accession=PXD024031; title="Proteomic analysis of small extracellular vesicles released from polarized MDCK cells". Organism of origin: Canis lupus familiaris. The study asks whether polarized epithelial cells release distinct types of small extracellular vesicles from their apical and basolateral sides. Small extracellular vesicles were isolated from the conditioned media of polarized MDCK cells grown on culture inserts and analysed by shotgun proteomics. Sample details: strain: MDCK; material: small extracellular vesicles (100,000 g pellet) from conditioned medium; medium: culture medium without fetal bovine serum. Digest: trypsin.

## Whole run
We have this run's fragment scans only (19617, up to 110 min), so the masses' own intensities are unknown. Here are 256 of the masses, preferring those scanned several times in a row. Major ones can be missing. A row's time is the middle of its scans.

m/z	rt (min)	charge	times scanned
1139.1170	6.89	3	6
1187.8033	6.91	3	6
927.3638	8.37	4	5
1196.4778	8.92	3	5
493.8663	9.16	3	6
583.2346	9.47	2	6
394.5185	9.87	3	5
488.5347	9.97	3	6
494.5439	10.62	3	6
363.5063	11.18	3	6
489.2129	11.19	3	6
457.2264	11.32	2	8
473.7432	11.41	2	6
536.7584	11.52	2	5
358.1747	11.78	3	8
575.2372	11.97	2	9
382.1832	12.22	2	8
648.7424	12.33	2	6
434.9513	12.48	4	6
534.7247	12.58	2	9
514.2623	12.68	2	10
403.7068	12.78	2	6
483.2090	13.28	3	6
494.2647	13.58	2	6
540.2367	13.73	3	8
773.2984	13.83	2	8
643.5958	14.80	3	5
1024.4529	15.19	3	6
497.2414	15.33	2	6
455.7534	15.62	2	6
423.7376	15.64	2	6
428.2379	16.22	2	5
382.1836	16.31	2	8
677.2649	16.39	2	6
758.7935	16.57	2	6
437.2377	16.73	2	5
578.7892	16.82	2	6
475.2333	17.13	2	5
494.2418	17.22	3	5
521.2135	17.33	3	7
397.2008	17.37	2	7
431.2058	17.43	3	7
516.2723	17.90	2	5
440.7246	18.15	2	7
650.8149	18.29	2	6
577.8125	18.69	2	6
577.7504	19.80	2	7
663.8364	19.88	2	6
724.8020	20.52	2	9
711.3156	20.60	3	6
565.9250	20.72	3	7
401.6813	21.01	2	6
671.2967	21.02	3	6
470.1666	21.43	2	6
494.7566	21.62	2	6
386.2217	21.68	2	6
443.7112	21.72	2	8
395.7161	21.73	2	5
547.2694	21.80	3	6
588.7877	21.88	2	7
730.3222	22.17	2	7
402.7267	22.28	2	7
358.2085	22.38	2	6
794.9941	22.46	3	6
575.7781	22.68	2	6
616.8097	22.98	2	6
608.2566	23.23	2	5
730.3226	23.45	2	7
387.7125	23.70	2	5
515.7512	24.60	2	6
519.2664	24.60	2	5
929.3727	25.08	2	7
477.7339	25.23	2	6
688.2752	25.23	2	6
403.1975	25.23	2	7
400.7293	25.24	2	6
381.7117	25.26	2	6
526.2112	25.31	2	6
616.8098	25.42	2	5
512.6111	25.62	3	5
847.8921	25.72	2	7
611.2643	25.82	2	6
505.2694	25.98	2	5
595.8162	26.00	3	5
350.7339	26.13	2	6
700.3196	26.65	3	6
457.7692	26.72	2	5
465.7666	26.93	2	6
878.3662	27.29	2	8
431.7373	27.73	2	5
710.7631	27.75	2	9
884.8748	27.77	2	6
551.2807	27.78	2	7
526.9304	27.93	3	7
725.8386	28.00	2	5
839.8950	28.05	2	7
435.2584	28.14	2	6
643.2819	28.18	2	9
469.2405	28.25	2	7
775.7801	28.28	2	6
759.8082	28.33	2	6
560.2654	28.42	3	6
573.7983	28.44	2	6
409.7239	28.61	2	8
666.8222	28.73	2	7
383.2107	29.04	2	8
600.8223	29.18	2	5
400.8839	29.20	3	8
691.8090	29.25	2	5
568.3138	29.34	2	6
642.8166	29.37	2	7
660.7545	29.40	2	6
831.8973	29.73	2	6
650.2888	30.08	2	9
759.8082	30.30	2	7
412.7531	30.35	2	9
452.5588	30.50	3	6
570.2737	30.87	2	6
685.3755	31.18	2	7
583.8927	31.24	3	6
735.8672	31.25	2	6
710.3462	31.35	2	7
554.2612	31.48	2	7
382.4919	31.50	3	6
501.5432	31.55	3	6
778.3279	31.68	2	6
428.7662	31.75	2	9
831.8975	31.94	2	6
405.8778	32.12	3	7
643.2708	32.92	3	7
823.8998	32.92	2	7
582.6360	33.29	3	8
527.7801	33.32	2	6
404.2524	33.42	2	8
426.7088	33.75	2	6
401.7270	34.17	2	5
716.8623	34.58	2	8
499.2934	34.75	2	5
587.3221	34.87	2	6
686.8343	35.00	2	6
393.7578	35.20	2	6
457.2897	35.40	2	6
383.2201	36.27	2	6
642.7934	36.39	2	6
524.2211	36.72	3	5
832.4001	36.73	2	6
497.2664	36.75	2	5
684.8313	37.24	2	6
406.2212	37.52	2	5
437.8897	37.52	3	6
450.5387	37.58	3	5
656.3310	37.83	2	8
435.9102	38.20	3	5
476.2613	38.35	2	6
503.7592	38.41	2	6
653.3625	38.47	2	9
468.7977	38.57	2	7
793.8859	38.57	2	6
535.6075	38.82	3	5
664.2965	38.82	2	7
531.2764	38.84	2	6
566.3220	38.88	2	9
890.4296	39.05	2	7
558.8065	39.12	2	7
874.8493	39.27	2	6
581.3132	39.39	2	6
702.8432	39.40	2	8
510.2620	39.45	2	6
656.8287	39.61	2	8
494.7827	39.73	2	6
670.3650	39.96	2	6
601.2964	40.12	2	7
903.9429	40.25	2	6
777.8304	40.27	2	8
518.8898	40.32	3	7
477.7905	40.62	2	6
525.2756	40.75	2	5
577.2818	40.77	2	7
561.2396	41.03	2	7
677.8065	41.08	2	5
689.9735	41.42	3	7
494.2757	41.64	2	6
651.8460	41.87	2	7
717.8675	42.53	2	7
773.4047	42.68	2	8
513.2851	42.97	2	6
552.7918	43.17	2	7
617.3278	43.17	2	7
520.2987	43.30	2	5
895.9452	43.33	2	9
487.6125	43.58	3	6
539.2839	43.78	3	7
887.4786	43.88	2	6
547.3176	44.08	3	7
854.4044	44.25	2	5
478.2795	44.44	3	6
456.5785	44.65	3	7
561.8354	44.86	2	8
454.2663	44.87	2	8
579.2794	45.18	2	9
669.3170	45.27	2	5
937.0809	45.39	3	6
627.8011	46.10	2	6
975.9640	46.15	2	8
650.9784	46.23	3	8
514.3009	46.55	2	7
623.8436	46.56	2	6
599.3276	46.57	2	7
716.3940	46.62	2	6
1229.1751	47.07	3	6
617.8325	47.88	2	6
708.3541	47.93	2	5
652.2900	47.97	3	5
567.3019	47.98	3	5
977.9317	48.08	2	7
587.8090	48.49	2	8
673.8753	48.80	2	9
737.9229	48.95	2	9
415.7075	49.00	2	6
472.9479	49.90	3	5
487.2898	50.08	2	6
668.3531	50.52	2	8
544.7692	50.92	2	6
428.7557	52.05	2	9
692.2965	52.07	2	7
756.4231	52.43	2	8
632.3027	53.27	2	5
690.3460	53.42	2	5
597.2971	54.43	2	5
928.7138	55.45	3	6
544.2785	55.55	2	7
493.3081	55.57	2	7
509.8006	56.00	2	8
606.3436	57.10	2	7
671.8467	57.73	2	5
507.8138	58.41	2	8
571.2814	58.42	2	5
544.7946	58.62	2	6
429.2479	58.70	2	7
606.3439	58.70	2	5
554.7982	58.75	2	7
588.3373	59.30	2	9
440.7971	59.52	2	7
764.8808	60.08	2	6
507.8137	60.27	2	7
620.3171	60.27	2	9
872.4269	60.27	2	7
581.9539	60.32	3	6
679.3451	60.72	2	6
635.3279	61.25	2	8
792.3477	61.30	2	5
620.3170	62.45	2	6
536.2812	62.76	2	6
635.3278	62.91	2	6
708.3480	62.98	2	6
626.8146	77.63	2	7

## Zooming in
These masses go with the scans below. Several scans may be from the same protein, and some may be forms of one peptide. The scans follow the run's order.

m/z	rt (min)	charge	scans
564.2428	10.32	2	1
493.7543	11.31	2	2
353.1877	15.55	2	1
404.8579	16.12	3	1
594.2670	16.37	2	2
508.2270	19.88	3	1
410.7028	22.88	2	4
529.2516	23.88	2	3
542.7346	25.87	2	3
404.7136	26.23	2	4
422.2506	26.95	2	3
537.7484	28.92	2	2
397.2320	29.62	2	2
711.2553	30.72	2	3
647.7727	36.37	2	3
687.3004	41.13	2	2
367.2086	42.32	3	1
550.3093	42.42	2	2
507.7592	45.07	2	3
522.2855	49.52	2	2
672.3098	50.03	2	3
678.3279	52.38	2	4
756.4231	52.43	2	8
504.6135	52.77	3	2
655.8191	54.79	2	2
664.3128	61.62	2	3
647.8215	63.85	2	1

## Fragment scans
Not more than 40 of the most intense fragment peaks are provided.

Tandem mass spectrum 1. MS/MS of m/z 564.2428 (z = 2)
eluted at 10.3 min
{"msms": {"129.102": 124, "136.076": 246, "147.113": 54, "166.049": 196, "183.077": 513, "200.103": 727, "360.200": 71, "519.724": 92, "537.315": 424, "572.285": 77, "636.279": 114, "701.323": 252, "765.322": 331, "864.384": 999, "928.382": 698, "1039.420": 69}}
Peak identities:
imm Y	136.076
b_2-NH3	183.077
b_2	200.103
y_3	360.200
y_8-H2O++	519.724
y_5	636.279
y_6-CH4SO	701.323
y_6	765.322
y_7-CH4SO	864.384
y_7	928.382
y_8-NH3	1039.420
Suggested sequence: AQYEEM(ox)ANR
Estimated probability: 99%
Runners-up: none
From: Keratin, type II cytoskeletal 7 (KRT86, A0A8I3PV96) (or a close relative)

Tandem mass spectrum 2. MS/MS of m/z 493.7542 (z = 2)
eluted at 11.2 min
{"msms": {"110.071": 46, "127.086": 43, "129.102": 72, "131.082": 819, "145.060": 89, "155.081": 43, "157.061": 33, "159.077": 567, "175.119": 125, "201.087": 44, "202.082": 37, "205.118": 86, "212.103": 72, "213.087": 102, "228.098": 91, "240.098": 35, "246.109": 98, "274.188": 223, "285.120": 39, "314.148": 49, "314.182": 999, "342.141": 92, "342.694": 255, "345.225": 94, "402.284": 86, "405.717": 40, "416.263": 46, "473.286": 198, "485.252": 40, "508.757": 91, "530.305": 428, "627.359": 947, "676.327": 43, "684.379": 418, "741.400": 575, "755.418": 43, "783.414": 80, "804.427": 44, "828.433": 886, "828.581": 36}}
Peak identities:
internal GP-CO	127.086
a_2	131.082
internal SG	145.060
internal GP	155.081
b_2	159.077
y_1	175.119
internal SGG	202.082
internal GGP	212.103
b_3-H2O	228.098
b_3	246.109
b_4-H2O	285.120
y_7++	314.182
b_5-H2O	342.141
y_8++	342.694
y_3	345.225
y_10-H2O++	405.717
y_4	416.263
y_5	473.286
y_6	530.305
y_7	627.359
y_8	684.379
y_9	741.400
y_10	828.433
Suggested sequence: SASGGPGGAGIR
Estimated probability: 99%
Runners-up: none
From: Keratin, type II cytoskeletal 7 (KRT86, A0A8I3PV96) (or a close relative)

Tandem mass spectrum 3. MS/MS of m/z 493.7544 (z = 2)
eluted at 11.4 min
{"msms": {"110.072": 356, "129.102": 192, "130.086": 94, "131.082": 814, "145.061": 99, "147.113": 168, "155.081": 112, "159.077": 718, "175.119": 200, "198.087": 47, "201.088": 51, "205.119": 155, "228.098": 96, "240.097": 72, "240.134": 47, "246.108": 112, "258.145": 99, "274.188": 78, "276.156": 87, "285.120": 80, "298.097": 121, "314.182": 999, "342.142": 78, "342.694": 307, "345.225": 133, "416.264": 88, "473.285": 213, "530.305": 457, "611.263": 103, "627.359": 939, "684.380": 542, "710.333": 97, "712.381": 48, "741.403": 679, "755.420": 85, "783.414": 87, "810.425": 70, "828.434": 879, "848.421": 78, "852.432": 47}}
The same precursor as scan 2 and at about the same time. Shared peaks include scan 2's y_5, y_6, y_7, y_7++, y_8, y_8++, y_9 and y_10.
Peak identities:
a_2	131.082
internal SG	145.061
internal GP	155.081
b_2	159.077
y_1	175.119
b_3-H2O	228.098
b_3	246.108
b_4-H2O	285.120
y_7++	314.182
b_5-H2O	342.142
y_8++	342.694
y_3	345.225
y_4	416.264
y_5	473.285
y_6	530.305
y_7	627.359
y_8	684.380
y_9	741.403
y_10-H2O	810.425
y_10	828.434
Suggested sequence: SASGGPGGAGIR
Estimated probability: 99%
Runners-up: none
From: Keratin, type II cytoskeletal 7 (KRT86, A0A8I3PV96) (or a close relative)

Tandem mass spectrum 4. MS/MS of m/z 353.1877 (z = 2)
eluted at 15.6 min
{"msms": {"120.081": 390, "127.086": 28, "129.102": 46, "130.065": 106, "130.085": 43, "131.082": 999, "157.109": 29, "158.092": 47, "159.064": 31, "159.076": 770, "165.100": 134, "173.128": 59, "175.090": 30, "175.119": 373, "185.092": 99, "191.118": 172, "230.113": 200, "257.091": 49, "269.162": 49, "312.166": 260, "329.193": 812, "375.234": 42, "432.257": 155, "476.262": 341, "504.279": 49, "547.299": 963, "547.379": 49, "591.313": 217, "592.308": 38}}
Peak identities:
imm F	120.081
a_2	131.082
y_1-H2O	157.109
y_1-NH3	158.092
b_2	159.076
y_1	175.119
b_3	230.113
y_3-NH3	312.166
y_3	329.193
y_4	476.262
y_5	547.299
Suggested sequence: SAAFPGR
Estimated probability: 85%
Runners-up: none
From: Keratin, type II cytoskeletal 7 (KRT86, A0A8I3PV96) (or a close relative)

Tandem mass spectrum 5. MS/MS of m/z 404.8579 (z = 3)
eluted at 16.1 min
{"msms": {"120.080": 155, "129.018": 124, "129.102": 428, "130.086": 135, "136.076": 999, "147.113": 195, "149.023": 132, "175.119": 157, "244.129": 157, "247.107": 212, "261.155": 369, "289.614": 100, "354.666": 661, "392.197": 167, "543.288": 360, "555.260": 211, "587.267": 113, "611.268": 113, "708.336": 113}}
Peak identities:
y_1-H2O	129.102
y_1-NH3	130.086
imm Y	136.076
y_1	147.113
b_2	244.129
y_2	261.155
y_3	392.197
y_4	555.260
b_5	587.267
Suggested sequence: KDVDEAYMNK
Estimated probability: 99%
Runners-up: none
From: Keratin, type II cytoskeletal 8 (KRT8, A0A8C0TLW9) (or a close relative)

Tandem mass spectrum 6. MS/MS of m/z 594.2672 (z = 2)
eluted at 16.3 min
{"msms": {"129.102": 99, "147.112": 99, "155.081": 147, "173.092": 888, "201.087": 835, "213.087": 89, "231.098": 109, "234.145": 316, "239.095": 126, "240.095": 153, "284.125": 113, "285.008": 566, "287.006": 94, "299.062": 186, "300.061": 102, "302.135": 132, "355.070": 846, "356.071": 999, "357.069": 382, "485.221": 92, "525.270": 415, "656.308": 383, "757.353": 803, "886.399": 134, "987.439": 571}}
Peak identities:
y_1-H2O	129.102
y_1	147.112
a_2	173.092
b_2	201.087
internal ET-H2O	213.087
internal ET	231.098
y_2	234.145
b_3-H2O	284.125
b_3	302.135
y_8-H2O++	485.221
y_4	525.270
y_5	656.308
y_6	757.353
y_7	886.399
y_8	987.439
Suggested sequence: AETETMYQSK
Estimated probability: 99%
Runners-up: none
From: Keratin, type II cytoskeletal 7 (KRT86, A0A8I3PV96) (or a close relative)

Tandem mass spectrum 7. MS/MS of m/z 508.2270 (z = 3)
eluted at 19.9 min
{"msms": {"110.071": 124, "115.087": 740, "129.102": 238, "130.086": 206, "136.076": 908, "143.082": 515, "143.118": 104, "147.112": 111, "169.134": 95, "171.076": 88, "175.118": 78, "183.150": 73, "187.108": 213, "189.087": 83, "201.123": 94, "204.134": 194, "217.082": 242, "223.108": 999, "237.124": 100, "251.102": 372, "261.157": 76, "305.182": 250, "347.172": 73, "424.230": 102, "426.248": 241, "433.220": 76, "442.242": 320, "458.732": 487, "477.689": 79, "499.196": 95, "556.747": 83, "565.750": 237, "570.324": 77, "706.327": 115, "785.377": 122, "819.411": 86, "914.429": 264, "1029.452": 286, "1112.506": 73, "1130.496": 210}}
Peak identities:
imm H	110.071
a_2	115.087
y_1-H2O	129.102
y_1-NH3	130.086
imm Y	136.076
b_2	143.082
y_1	147.112
y_2-NH3	187.108
internal TD-CO	189.087
y_2	204.134
internal TD	217.082
internal SY-CO	223.108
internal SY	251.102
y_3	305.182
y_4-H2O	424.230
y_4	442.242
y_10-H2O++	556.747
y_10++	565.750
y_7	785.377
y_8	914.429
y_9	1029.452
y_10	1130.496
Suggested sequence: AASYTDEDDIHTGK
Estimated probability: 99%
Runners-up: none
From: Desmoglein 3 (DSG2, A0A8C0SF49)

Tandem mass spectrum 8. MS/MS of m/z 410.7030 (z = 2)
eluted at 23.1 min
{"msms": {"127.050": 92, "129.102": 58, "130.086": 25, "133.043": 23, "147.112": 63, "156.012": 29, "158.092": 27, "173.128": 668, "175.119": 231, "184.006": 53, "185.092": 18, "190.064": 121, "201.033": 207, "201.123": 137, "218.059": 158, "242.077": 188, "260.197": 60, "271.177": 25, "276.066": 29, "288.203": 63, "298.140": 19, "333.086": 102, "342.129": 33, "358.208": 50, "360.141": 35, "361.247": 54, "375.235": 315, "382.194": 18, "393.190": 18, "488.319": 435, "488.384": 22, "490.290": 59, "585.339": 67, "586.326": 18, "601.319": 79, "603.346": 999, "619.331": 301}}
Peak identities:
imm C(cam)	133.043
y_1-NH3	158.092
internal LS-CO	173.128
y_1	175.119
a_2	190.064
internal LS	201.123
b_2	218.059
y_2-NH3	271.177
internal C(cam)D	276.066
y_2	288.203
b_3	333.086
y_3-NH3	358.208
y_3	375.235
y_6++	382.194
y_4	488.319
y_5-H2O	585.339
y_5-NH3	586.326
y_5	603.346
Suggested sequence: GC(cam)DLSIR
Estimated probability: 99%
Runners-up: none
From: Galectin-3-binding protein (CANT1, A0A8C0RWJ2)

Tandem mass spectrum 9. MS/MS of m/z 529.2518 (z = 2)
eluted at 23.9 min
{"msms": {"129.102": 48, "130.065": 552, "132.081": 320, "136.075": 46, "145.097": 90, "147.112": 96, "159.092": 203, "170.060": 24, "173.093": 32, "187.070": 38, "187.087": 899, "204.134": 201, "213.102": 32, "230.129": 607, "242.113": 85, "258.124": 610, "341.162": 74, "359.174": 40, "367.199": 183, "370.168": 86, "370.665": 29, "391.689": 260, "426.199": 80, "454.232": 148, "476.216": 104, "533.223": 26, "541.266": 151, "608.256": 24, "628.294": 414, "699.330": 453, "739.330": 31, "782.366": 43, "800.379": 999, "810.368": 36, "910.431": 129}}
Peak identities:
y_1-H2O	129.102
imm Y	136.075
internal TA-CO	145.097
y_1	147.112
imm W	159.092
internal TA	173.093
y_2	204.134
a_2	230.129
b_2	258.124
b_3-H2O	341.162
b_3	359.174
y_3	367.199
y_8-H2O++	391.689
y_4	454.232
y_5	541.266
y_6	628.294
y_7	699.330
y_8-H2O	782.366
y_8	800.379
Suggested sequence: AWTASSSYGK
Estimated probability: 99%
Runners-up: none
From: Lysyl oxidase homolog (LOXL2, A0A8I3NSB7)

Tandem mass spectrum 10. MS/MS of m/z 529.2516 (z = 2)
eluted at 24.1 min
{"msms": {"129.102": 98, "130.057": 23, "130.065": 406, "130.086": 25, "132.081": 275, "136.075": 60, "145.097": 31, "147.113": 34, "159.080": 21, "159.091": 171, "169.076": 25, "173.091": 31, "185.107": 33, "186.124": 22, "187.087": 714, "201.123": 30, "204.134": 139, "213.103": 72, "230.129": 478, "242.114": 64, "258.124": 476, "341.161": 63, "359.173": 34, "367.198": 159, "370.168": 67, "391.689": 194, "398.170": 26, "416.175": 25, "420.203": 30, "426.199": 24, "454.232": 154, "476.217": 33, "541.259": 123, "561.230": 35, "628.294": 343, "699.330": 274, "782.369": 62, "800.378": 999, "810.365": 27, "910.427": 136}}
Same precursor as scan 9 and at about the same time. The peaks in common include that scan's y_1, y_2, y_3, y_4, y_5, y_6, y_7 and y_8.
Peak identities:
y_1-H2O	129.102
y_1-NH3	130.086
imm Y	136.075
internal TA-CO	145.097
y_1	147.113
imm W	159.091
internal TA	173.091
y_2-H2O	186.124
y_2	204.134
a_2	230.129
b_2	258.124
b_3-H2O	341.161
b_3	359.173
y_3	367.198
y_8-H2O++	391.689
y_4	454.232
y_5	541.259
y_6	628.294
y_7	699.330
y_8-H2O	782.369
y_8	800.378
Suggested sequence: AWTASSSYGK
Estimated probability: 99%
Runners-up: none
From: Lysyl oxidase homolog (LOXL2, A0A8I3NSB7)

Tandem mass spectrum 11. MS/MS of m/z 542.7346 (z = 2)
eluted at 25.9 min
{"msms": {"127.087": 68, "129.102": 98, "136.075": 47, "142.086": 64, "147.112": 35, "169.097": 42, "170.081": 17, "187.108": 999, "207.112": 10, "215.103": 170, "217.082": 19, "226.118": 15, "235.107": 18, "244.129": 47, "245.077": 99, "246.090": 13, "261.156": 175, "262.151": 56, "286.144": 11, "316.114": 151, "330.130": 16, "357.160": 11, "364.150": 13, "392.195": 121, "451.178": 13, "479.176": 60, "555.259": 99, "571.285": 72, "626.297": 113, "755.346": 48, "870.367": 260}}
Relative to scan 5, this peptide measures about 128.10 Da lighter. Shared peaks include that scan's y_1, y_2, y_3 and y_4.
Peak identities:
y_1-H2O	129.102
imm Y	136.075
y_1	147.112
a_2	187.108
internal AY-CO	207.112
b_2	215.103
internal DE-CO	217.082
internal AY	235.107
y_2-NH3	244.129
internal DE	245.077
internal MN	246.090
y_2	261.156
internal DEA	316.114
b_3	330.130
internal EAY	364.150
y_3	392.195
internal DEAY	479.176
y_4	555.259
y_5	626.297
y_6	755.346
y_7	870.367
Suggested sequence: DVDEAYMNK
Estimated probability: 99%
Runners-up: none
From: Keratin, type II cytoskeletal 8 (KRT8, A0A8C0TLW9) (or a close relative)

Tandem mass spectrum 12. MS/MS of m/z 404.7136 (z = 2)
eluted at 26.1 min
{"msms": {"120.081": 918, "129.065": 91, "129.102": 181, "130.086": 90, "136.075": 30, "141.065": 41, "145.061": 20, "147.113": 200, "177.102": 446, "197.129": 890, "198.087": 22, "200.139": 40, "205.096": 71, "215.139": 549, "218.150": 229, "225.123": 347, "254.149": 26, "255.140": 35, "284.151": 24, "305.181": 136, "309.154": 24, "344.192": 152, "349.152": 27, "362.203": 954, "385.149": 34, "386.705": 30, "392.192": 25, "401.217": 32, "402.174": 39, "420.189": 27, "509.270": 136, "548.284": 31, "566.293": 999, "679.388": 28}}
Peak identities:
imm F	120.081
y_1-H2O	129.102
y_1-NH3	130.086
internal GS	145.061
y_1	147.113
internal GF-CO	177.102
y_2-H2O	200.139
internal GF	205.096
a_2	215.139
y_2	218.150
b_2-H2O	225.123
y_5++	255.140
y_3	305.181
y_4-H2O	344.192
internal GFGS	349.152
y_4	362.203
y_5	509.270
y_6-H2O	548.284
y_6	566.293
Suggested sequence: ELGFGSAK
Estimated probability: 99%
Runners-up: none
From: Lysyl oxidase homolog (LOXL2, A0A8I3NSB7)

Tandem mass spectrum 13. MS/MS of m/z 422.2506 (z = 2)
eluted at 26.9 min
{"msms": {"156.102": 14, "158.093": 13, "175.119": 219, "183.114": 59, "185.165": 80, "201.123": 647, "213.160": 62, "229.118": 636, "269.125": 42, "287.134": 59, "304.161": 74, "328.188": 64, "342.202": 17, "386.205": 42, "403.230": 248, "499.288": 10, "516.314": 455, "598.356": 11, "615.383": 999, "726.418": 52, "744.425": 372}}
Peak identities:
y_1-NH3	158.093
y_1	175.119
internal VL-CO	185.165
a_2	201.123
internal VL	213.160
b_2	229.118
y_2-NH3	287.134
y_2	304.161
b_3	328.188
internal EVL	342.202
y_3-NH3	386.205
y_3	403.230
y_4-NH3	499.288
y_4	516.314
y_5-NH3	598.356
y_5	615.383
y_6-H2O	726.418
y_6	744.425
Suggested sequence: VEVLVER
Estimated probability: 99%
Runners-up: none
From: Lysyl oxidase homolog (LOXL2, A0A8I3NSB7)

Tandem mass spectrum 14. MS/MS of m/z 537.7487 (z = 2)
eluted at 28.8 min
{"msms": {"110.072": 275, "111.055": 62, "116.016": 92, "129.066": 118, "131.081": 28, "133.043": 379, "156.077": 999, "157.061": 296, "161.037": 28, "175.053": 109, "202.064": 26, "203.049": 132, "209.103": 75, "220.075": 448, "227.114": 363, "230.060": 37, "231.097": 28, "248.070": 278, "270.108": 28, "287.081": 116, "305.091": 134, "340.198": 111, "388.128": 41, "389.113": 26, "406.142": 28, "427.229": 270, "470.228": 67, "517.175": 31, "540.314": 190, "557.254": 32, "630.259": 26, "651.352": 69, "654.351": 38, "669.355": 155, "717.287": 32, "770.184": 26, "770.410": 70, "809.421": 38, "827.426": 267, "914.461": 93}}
Peak identities:
imm H	110.072
a_1	133.043
y_1	156.077
y_2-H2O	209.103
a_2	220.075
y_2	227.114
b_2-H2O	230.060
internal TE	231.097
b_2	248.070
b_3-H2O	287.081
b_3	305.091
y_3	340.198
b_4-H2O	388.128
b_4	406.142
y_4	427.229
b_5-H2O	517.175
y_5	540.314
b_6-H2O	630.259
y_6-H2O	651.352
y_6	669.355
b_7-H2O	717.287
y_7	770.410
y_8-H2O	809.421
y_8	827.426
y_9	914.461
Suggested sequence: C(cam)SGTELSLAH
Estimated probability: 99%
Runners-up: none
From: Lysyl oxidase homolog (LOXL2, A0A8I3NSB7)

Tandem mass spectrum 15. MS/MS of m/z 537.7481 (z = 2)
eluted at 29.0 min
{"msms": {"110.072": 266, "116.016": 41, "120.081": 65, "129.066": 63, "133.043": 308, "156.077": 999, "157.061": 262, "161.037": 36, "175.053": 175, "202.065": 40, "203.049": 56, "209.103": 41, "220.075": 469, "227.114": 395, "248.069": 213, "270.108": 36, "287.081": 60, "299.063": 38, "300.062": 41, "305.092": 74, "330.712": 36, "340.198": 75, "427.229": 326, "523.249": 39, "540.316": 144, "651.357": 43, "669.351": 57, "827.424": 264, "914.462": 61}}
The same precursor as scan 14 and at about the same time. Shared peaks include scan 14's y_1, y_2, y_3, y_4, y_5, y_6, y_8 and y_9.
Peak identities:
imm H	110.072
a_1	133.043
y_1	156.077
y_2-H2O	209.103
a_2	220.075
y_2	227.114
b_2	248.069
b_3-H2O	287.081
b_3	305.092
y_3	340.198
y_4	427.229
y_5	540.316
y_6	669.351
y_8	827.424
y_9	914.462
Suggested sequence: C(cam)SGTELSLAH
Estimated probability: 99%
Runners-up: none
From: Lysyl oxidase homolog (LOXL2, A0A8I3NSB7)

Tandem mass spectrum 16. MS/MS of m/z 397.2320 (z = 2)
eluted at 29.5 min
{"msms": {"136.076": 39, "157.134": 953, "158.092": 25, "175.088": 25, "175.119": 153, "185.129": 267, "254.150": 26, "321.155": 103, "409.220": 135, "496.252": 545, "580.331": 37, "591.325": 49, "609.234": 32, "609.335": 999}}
Peak identities:
imm Y	136.076
a_2	157.134
y_1-NH3	158.092
y_1	175.119
b_2	185.129
y_2-NH3	321.155
y_3	409.220
y_4	496.252
y_5-H2O	591.325
y_5	609.335
Suggested sequence: AILSAYR
Estimated probability: 95%
Runners-up: none
From: Lysyl oxidase homolog (LOXL2, A0A8I3NSB7)

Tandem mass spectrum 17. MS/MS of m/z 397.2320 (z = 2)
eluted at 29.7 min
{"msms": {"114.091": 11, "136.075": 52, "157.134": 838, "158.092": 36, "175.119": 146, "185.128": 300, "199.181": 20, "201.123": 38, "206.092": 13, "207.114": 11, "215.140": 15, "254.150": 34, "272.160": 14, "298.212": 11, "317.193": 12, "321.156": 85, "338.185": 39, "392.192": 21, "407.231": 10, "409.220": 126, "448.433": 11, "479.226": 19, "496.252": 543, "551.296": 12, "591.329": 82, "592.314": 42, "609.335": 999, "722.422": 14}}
The same precursor as scan 16 and at about the same time. Recurring here: scan 16's b_2, y_1, y_3, y_4 and y_5.
Peak identities:
imm Y	136.075
a_2	157.134
y_1-NH3	158.092
y_1	175.119
b_2	185.128
internal LS	201.123
internal LSA-H2O	254.150
internal LSA	272.160
b_3	298.212
y_2-NH3	321.156
y_2	338.185
y_3-NH3	392.192
y_3	409.220
y_4-NH3	479.226
y_4	496.252
y_5-H2O	591.329
y_5-NH3	592.314
y_5	609.335
y_6	722.422
Suggested sequence: AILSAYR
Estimated probability: 99%
Runners-up: none
From: Lysyl oxidase homolog (LOXL2, A0A8I3NSB7)

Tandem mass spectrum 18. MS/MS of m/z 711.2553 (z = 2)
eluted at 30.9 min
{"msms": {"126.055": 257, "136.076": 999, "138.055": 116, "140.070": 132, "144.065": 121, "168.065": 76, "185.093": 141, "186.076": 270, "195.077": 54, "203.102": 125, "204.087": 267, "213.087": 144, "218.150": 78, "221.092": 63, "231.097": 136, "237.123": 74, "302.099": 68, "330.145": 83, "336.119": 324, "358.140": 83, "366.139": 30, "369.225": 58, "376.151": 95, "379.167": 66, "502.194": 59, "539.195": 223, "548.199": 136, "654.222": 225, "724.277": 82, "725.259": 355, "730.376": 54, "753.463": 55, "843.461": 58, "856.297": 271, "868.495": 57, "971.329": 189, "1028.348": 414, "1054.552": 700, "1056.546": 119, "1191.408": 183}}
Peak identities: none made
Suggested sequence: no peptide assigned

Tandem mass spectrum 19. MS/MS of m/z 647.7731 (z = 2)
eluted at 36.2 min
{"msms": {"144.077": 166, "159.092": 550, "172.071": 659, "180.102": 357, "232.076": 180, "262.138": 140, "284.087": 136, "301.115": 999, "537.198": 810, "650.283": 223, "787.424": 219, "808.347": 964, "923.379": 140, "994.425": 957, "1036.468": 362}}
Peak identities:
a_2	144.077
imm W	159.092
b_2	172.071
y_2	262.138
b_3-NH3	284.087
b_3	301.115
y_4	537.198
y_5	650.283
y_7	808.347
y_8	994.425
Suggested sequence: NGEWGTIC(cam)DDK
Estimated probability: 99%
Runners-up: none
From: Lysyl oxidase homolog (LOXL2, A0A8I3NSB7)

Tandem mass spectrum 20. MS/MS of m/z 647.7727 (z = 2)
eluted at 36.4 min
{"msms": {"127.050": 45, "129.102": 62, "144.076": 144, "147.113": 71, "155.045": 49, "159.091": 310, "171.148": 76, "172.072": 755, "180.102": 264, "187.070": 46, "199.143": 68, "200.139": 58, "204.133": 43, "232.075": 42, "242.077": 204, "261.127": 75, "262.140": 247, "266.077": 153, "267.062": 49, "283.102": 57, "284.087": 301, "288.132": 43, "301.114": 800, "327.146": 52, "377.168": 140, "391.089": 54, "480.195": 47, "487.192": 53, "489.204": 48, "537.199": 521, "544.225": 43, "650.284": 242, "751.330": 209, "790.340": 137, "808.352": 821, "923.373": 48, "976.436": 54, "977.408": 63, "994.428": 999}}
The same precursor as scan 19 and at about the same time. Shared peaks include that scan's b_2, b_3, y_2, y_4, y_5, y_7 and y_8.
Peak identities:
y_1-H2O	129.102
a_2	144.076
y_1	147.113
b_2-NH3	155.045
imm W	159.091
b_2	172.072
internal GE	187.070
y_2	262.140
b_3-H2O	283.102
b_3-NH3	284.087
b_3	301.114
y_3	377.168
internal C(cam)DD	391.089
b_4	487.192
y_8-NH3++	489.204
y_4	537.199
y_5	650.284
y_6	751.330
y_7-H2O	790.340
y_7	808.352
y_8-NH3	977.408
y_8	994.428
Suggested sequence: NGEWGTIC(cam)DDK
Estimated probability: 99%
Runners-up: none
From: Lysyl oxidase homolog (LOXL2, A0A8I3NSB7)

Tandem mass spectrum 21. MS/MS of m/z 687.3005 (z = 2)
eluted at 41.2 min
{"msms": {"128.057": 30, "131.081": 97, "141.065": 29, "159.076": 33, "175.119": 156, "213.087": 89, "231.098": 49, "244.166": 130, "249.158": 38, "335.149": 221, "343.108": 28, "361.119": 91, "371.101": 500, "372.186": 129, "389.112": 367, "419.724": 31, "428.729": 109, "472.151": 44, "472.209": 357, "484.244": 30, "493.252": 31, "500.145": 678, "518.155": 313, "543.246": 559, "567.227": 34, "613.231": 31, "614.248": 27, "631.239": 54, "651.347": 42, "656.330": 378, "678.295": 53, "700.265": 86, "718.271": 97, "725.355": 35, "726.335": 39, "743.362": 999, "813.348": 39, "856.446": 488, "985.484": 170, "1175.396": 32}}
Peak identities:
internal GT-CO	131.081
internal GT-H2O	141.065
internal GT	159.076
y_1	175.119
internal TE-H2O	213.087
internal TE	231.098
y_2	335.149
a_4	361.119
b_4-H2O	371.101
y_6++	372.186
b_4	389.112
y_7-H2O++	419.724
y_7++	428.729
y_3	472.209
y_8-H2O++	484.244
y_8++	493.252
b_5-H2O	500.145
b_5	518.155
y_4	543.246
b_6-H2O	613.231
b_6	631.239
y_5	656.330
p-H2O++	678.295
b_7-H2O	700.265
b_7	718.271
y_6-H2O	725.355
y_6-NH3	726.335
y_6	743.362
b_8-H2O	813.348
y_7	856.446
y_8	985.484
Suggested sequence: C(pyrocam)SGTELSLAHC(cam)R
Estimated probability: 70%
Runners-up: none
From: Lysyl oxidase homolog (LOXL2, A0A8I3NSB7), if the peptide is right

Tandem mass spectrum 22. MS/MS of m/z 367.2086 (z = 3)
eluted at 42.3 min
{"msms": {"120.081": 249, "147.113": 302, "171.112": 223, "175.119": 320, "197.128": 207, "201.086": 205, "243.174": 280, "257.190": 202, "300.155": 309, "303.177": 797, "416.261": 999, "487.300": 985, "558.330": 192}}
Peak identities:
b_2	171.112
y_1	175.119
internal AE	201.086
b_3	300.155
y_2	303.177
y_3	416.261
y_4	487.300
y_5	558.330
Suggested sequence: VAELEAALQR
Estimated probability: 99%
Runners-up: none
From: Keratin, type II cytoskeletal 8 (KRT8, A0A8C0TLW9) (or a close relative)

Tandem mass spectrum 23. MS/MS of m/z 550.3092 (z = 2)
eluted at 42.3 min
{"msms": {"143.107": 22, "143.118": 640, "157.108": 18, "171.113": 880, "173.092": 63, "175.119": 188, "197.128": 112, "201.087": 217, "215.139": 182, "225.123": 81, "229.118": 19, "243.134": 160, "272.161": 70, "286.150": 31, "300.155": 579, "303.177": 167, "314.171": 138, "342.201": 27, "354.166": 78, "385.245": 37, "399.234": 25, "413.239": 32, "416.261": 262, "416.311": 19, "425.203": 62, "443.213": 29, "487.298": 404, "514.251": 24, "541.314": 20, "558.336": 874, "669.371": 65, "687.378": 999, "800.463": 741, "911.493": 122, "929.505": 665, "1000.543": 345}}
The same neutral mass as scan 22, at another charge and at about the same time. The peaks in common include that scan's b_2, b_3, y_1, y_2, y_3, y_4 and y_5.
Peak identities:
a_2	143.118
y_1-H2O	157.108
b_2	171.113
internal AE-CO	173.092
y_1	175.119
internal AE	201.087
internal EL-CO	215.139
internal EL-H2O	225.123
internal EL	243.134
a_3	272.161
y_2-NH3	286.150
b_3	300.155
y_2	303.177
internal AEL	314.171
a_4	385.245
y_3-NH3	399.234
b_4	413.239
y_3	416.261
internal AELE	443.213
y_4	487.298
y_5	558.336
y_6-H2O	669.371
y_6	687.378
y_7	800.463
y_8-H2O	911.493
y_8	929.505
y_9	1000.543
Suggested sequence: VAELEAALQR
Estimated probability: 99%
Runners-up: none
From: Keratin, type II cytoskeletal 8 (KRT8, A0A8C0TLW9) (or a close relative)

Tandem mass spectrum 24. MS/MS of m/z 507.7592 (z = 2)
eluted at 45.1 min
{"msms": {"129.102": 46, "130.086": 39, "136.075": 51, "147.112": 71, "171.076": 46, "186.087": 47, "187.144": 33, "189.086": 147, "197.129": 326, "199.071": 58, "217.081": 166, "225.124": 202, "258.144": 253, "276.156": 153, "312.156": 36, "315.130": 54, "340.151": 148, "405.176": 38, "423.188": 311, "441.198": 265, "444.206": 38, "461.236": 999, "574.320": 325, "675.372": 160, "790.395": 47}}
Peak identities:
y_1-H2O	129.102
y_1-NH3	130.086
y_1	147.112
internal GQ	186.087
internal DT-CO	189.086
a_2	197.129
internal DT-H2O	199.071
internal DT	217.081
b_2	225.124
y_2-H2O	258.144
y_2	276.156
a_3	312.156
internal GQE	315.130
b_3	340.151
b_4-H2O	423.188
b_4	441.198
y_4-NH3	444.206
y_4	461.236
y_5	574.320
y_6	675.372
y_7	790.395
Suggested sequence: (pyro)-QLDTLGQEK
Estimated probability: 99%
Runners-up: none
From: Keratin, type II cytoskeletal 8 (KRT8, A0A8C0TLW9) (or a close relative)

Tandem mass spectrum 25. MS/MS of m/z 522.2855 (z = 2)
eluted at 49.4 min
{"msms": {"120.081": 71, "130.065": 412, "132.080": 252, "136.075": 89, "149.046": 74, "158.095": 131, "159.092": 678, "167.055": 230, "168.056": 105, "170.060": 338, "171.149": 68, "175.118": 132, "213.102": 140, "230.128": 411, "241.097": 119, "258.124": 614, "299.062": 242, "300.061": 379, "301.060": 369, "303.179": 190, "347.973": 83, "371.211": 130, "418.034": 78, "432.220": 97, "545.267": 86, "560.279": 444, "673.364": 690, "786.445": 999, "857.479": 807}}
Peak identities:
y_1-NH3	158.095
imm W	159.092
y_1	175.118
a_2	230.128
b_2	258.124
y_2	303.179
b_3	371.211
y_3	432.220
y_4	560.279
y_5	673.364
y_6	786.445
y_7	857.479
Suggested sequence: WALLQEQR
Estimated probability: 99%
Runners-up: none
From: Keratin, type II cytoskeletal 7 (KRT86, A0A8I3PV96) (or a close relative)

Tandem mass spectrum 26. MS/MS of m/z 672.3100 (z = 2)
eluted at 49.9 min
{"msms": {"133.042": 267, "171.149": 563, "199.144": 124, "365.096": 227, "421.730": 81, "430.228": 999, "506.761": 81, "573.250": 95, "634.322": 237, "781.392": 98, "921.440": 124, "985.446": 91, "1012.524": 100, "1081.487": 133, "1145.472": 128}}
Peak identities:
imm C(cam)	133.042
a_2	171.149
b_2	199.144
internal C(cam)GM(ox)	365.096
y_4	430.228
y_10++	573.250
y_6	634.322
y_7	781.392
y_9	985.446
y_10	1145.472
Suggested sequence: VVC(cam)GM(ox)FGFPGEK
Estimated probability: 90%
Runners-up: none
From: Lysyl oxidase homolog (LOXL2, A0A8I3NSB7)

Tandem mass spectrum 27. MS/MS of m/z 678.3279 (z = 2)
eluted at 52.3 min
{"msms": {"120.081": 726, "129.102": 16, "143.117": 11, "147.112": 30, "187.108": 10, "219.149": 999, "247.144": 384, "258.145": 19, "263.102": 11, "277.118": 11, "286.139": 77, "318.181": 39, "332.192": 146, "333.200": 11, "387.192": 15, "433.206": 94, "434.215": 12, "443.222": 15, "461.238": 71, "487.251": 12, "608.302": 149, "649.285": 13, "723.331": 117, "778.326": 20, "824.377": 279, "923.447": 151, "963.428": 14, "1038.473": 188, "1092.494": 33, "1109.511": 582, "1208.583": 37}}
Peak identities:
imm F	120.081
y_1-H2O	129.102
y_1	147.112
a_2	219.149
b_2	247.144
y_2-NH3	258.145
internal DF	263.102
internal FE	277.118
internal VAD	286.139
b_3	318.181
y_3	332.192
b_4	433.206
y_4-H2O	443.222
y_4	461.238
y_5	608.302
y_6	723.331
y_7	824.377
y_8	923.447
y_9	1038.473
y_10-NH3	1092.494
y_10	1109.511
y_11	1208.583
Suggested sequence: FVADVTDFEGQK
Estimated probability: 99%
Runners-up: none
From: Galectin-3-binding protein (CANT1, A0A8C0RWJ2)

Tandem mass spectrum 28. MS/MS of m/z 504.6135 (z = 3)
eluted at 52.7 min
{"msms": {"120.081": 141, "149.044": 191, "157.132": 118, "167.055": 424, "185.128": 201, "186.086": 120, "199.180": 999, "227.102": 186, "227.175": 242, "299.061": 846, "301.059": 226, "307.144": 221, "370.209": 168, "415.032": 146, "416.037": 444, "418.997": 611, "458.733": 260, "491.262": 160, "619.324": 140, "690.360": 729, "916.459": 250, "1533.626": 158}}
Peak identities:
internal LA-CO	157.132
internal LA	185.128
internal AN	186.086
a_2	199.180
internal PE	227.102
b_2	227.175
y_2	307.144
internal LAAN	370.209
y_8++	458.733
y_4	491.262
y_5	619.324
y_6	690.360
y_8	916.459
Suggested sequence: LILAANPEAQALC(cam)K
Estimated probability: 90%
Runners-up: none
From: Galectin-3-binding protein (CANT1, A0A8C0RWJ2)

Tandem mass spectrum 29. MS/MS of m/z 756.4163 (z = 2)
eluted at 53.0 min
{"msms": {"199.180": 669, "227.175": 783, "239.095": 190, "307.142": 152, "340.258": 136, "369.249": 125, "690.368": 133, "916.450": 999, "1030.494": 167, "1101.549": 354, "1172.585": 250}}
Same neutral mass as scan 28, in a different charge state and at about the same time. The peaks in common include scan 28's b_2, y_2, y_6 and y_8.
Peak identities:
a_2	199.180
b_2	227.175
y_2	307.142
b_3	340.258
internal ILAA	369.249
y_6	690.368
y_8	916.450
y_9	1030.494
y_10	1101.549
y_11	1172.585
Suggested sequence: LILAANPEAQALC(cam)K
Estimated probability: 99%
Runners-up: none
From: Galectin-3-binding protein (CANT1, A0A8C0RWJ2)

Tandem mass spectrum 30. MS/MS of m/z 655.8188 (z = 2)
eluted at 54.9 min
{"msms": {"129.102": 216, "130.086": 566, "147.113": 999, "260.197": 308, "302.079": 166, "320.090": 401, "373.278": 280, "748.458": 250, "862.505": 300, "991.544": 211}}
Peak identities:
y_1-H2O	129.102
y_1-NH3	130.086
y_1	147.113
y_2	260.197
b_3-H2O	302.079
b_3	320.090
y_3	373.278
y_6	748.458
y_7	862.505
y_8	991.544
Suggested sequence: GDM(ox)ENEFVLIK
Estimated probability: 99%
Runners-up: none
From: Keratin, type II cytoskeletal 8 (KRT8, A0A8C0TLW9) (or a close relative)

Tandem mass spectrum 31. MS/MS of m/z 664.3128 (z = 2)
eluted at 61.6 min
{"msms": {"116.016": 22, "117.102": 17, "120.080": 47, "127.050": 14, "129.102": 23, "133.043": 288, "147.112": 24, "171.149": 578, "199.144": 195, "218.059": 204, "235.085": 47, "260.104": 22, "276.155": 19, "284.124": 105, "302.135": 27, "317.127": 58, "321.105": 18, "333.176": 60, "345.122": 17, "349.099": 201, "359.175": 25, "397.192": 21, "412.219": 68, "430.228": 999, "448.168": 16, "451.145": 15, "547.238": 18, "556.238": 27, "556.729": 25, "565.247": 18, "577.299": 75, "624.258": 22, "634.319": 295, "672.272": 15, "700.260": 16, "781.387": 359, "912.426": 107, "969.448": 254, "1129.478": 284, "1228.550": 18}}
Against scan 26, the neutral mass is about 15.99 Da lighter. Recurring here: scan 26's b_2, y_4, y_6 and y_7. Moved by the same mass, divided by the ion's charge: scan 26's y_9 to 969.448, y_10 to 1129.478, y_10++ to 565.247.
Peak identities:
imm F	120.080
y_1-H2O	129.102
imm C(cam)	133.043
y_1	147.112
a_2	171.149
b_2	199.144
internal C(cam)G	218.059
internal VC(cam)	260.104
y_2	276.155
internal PGE	284.124
internal VC(cam)G	317.127
y_3	333.176
internal C(cam)GM	349.099
b_3	359.175
y_4-H2O	412.219
y_4	430.228
internal VC(cam)GM	448.168
b_5	547.238
y_10-H2O++	556.238
y_10-NH3++	556.729
y_10++	565.247
y_5	577.299
y_6	634.319
y_7	781.387
y_8	912.426
y_9	969.448
y_10	1129.478
y_11	1228.550
Suggested sequence: VVC(cam)GMFGFPGEK
Estimated probability: 99%
Runners-up: none
From: Lysyl oxidase homolog (LOXL2, A0A8I3NSB7)

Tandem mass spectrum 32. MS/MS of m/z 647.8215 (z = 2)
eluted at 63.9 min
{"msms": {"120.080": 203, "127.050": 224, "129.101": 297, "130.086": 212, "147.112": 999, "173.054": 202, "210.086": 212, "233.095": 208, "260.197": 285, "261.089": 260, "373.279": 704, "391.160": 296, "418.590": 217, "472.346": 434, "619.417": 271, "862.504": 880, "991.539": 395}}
Against scan 30, the neutral mass is about 15.99 Da lighter. Shared peaks include that scan's y_1, y_2, y_3, y_7 and y_8.
Peak identities:
imm F	120.080
y_1-H2O	129.101
y_1-NH3	130.086
y_1	147.112
b_2	173.054
internal ME-CO	233.095
y_2	260.197
internal ME	261.089
y_3	373.279
internal NEF	391.160
y_4	472.346
y_5	619.417
y_7	862.504
y_8	991.539
Suggested sequence: GDMENEFVLIK
Estimated probability: 99%
Runners-up: none
From: Keratin, type II cytoskeletal 8 (KRT8, A0A8C0TLW9) (or a close relative)

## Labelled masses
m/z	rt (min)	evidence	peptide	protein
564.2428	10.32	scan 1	AQYEEM(ox)ANR	KRT86 (or a close relative)
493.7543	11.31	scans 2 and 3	SASGGPGGAGIR	KRT86 (or a close relative)
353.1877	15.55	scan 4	SAAFPGR	KRT86 (or a close relative)
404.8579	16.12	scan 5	KDVDEAYMNK	KRT8 (or a close relative)
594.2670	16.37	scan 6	AETETMYQSK	KRT86 (or a close relative)
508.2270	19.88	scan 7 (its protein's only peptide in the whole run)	AASYTDEDDIHTGK	DSG2 (rests on one peptide)
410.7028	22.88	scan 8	GC(cam)DLSIR	CANT1
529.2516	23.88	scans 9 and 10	AWTASSSYGK	LOXL2
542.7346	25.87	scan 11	DVDEAYMNK	KRT8 (or a close relative)
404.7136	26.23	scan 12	ELGFGSAK	LOXL2
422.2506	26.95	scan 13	VEVLVER	LOXL2
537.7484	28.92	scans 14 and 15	C(cam)SGTELSLAH	LOXL2
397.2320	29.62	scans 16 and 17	AILSAYR	LOXL2
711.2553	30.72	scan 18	unlabelled	-
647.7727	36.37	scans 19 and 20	NGEWGTIC(cam)DDK	LOXL2
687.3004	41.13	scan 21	C(pyrocam)SGTELSLAHC(cam)R (uncertain)	LOXL2, if the peptide is right
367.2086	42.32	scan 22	VAELEAALQR	KRT8 (or a close relative)
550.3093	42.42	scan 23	VAELEAALQR	KRT8 (or a close relative)
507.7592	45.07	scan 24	(pyro)-QLDTLGQEK	KRT8 (or a close relative)
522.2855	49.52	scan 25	WALLQEQR	KRT86 (or a close relative)
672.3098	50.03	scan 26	VVC(cam)GM(ox)FGFPGEK	LOXL2
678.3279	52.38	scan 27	FVADVTDFEGQK	CANT1
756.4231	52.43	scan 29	LILAANPEAQALC(cam)K	CANT1
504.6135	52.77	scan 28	LILAANPEAQALC(cam)K	CANT1
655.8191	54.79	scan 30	GDM(ox)ENEFVLIK	KRT8 (or a close relative)
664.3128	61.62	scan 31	VVC(cam)GMFGFPGEK	LOXL2
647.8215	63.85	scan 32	GDMENEFVLIK	KRT8 (or a close relative)

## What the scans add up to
- Scans 1, 2, 3, 4, 6 and 25: 5 peptides of Keratin, type II cytoskeletal 7 (KRT86, A0A8I3PV96). These scans cover residues 14-20, 53-64, 123-130, 266-274 and 277-286 of its 558 residues.
- Scans 5, 11, 22, 23, 24, 30 and 32: 5 peptides of Keratin, type II cytoskeletal 8 (KRT8, A0A8C0TLW9). These scans cover residues 158-166, 195-215 and 361-370 of its 491 residues.
- Scans 8, 27, 28 and 29: 3 peptides of Galectin-3-binding protein (CANT1, A0A8C0RWJ2). These scans cover residues 529-535, 553-566 and 881-892 of its 936 residues.
- Scans 9, 10, 12, 13, 14, 15, 16, 17, 19, 20, 26 and 31: 7 peptides of Lysyl oxidase homolog (LOXL2, A0A8I3NSB7). These scans cover residues 107-116, 190-196, 229-240, 344-354, 366-373, 448-454 and 511-520 of its 786 residues. Scan 21 may belong here too.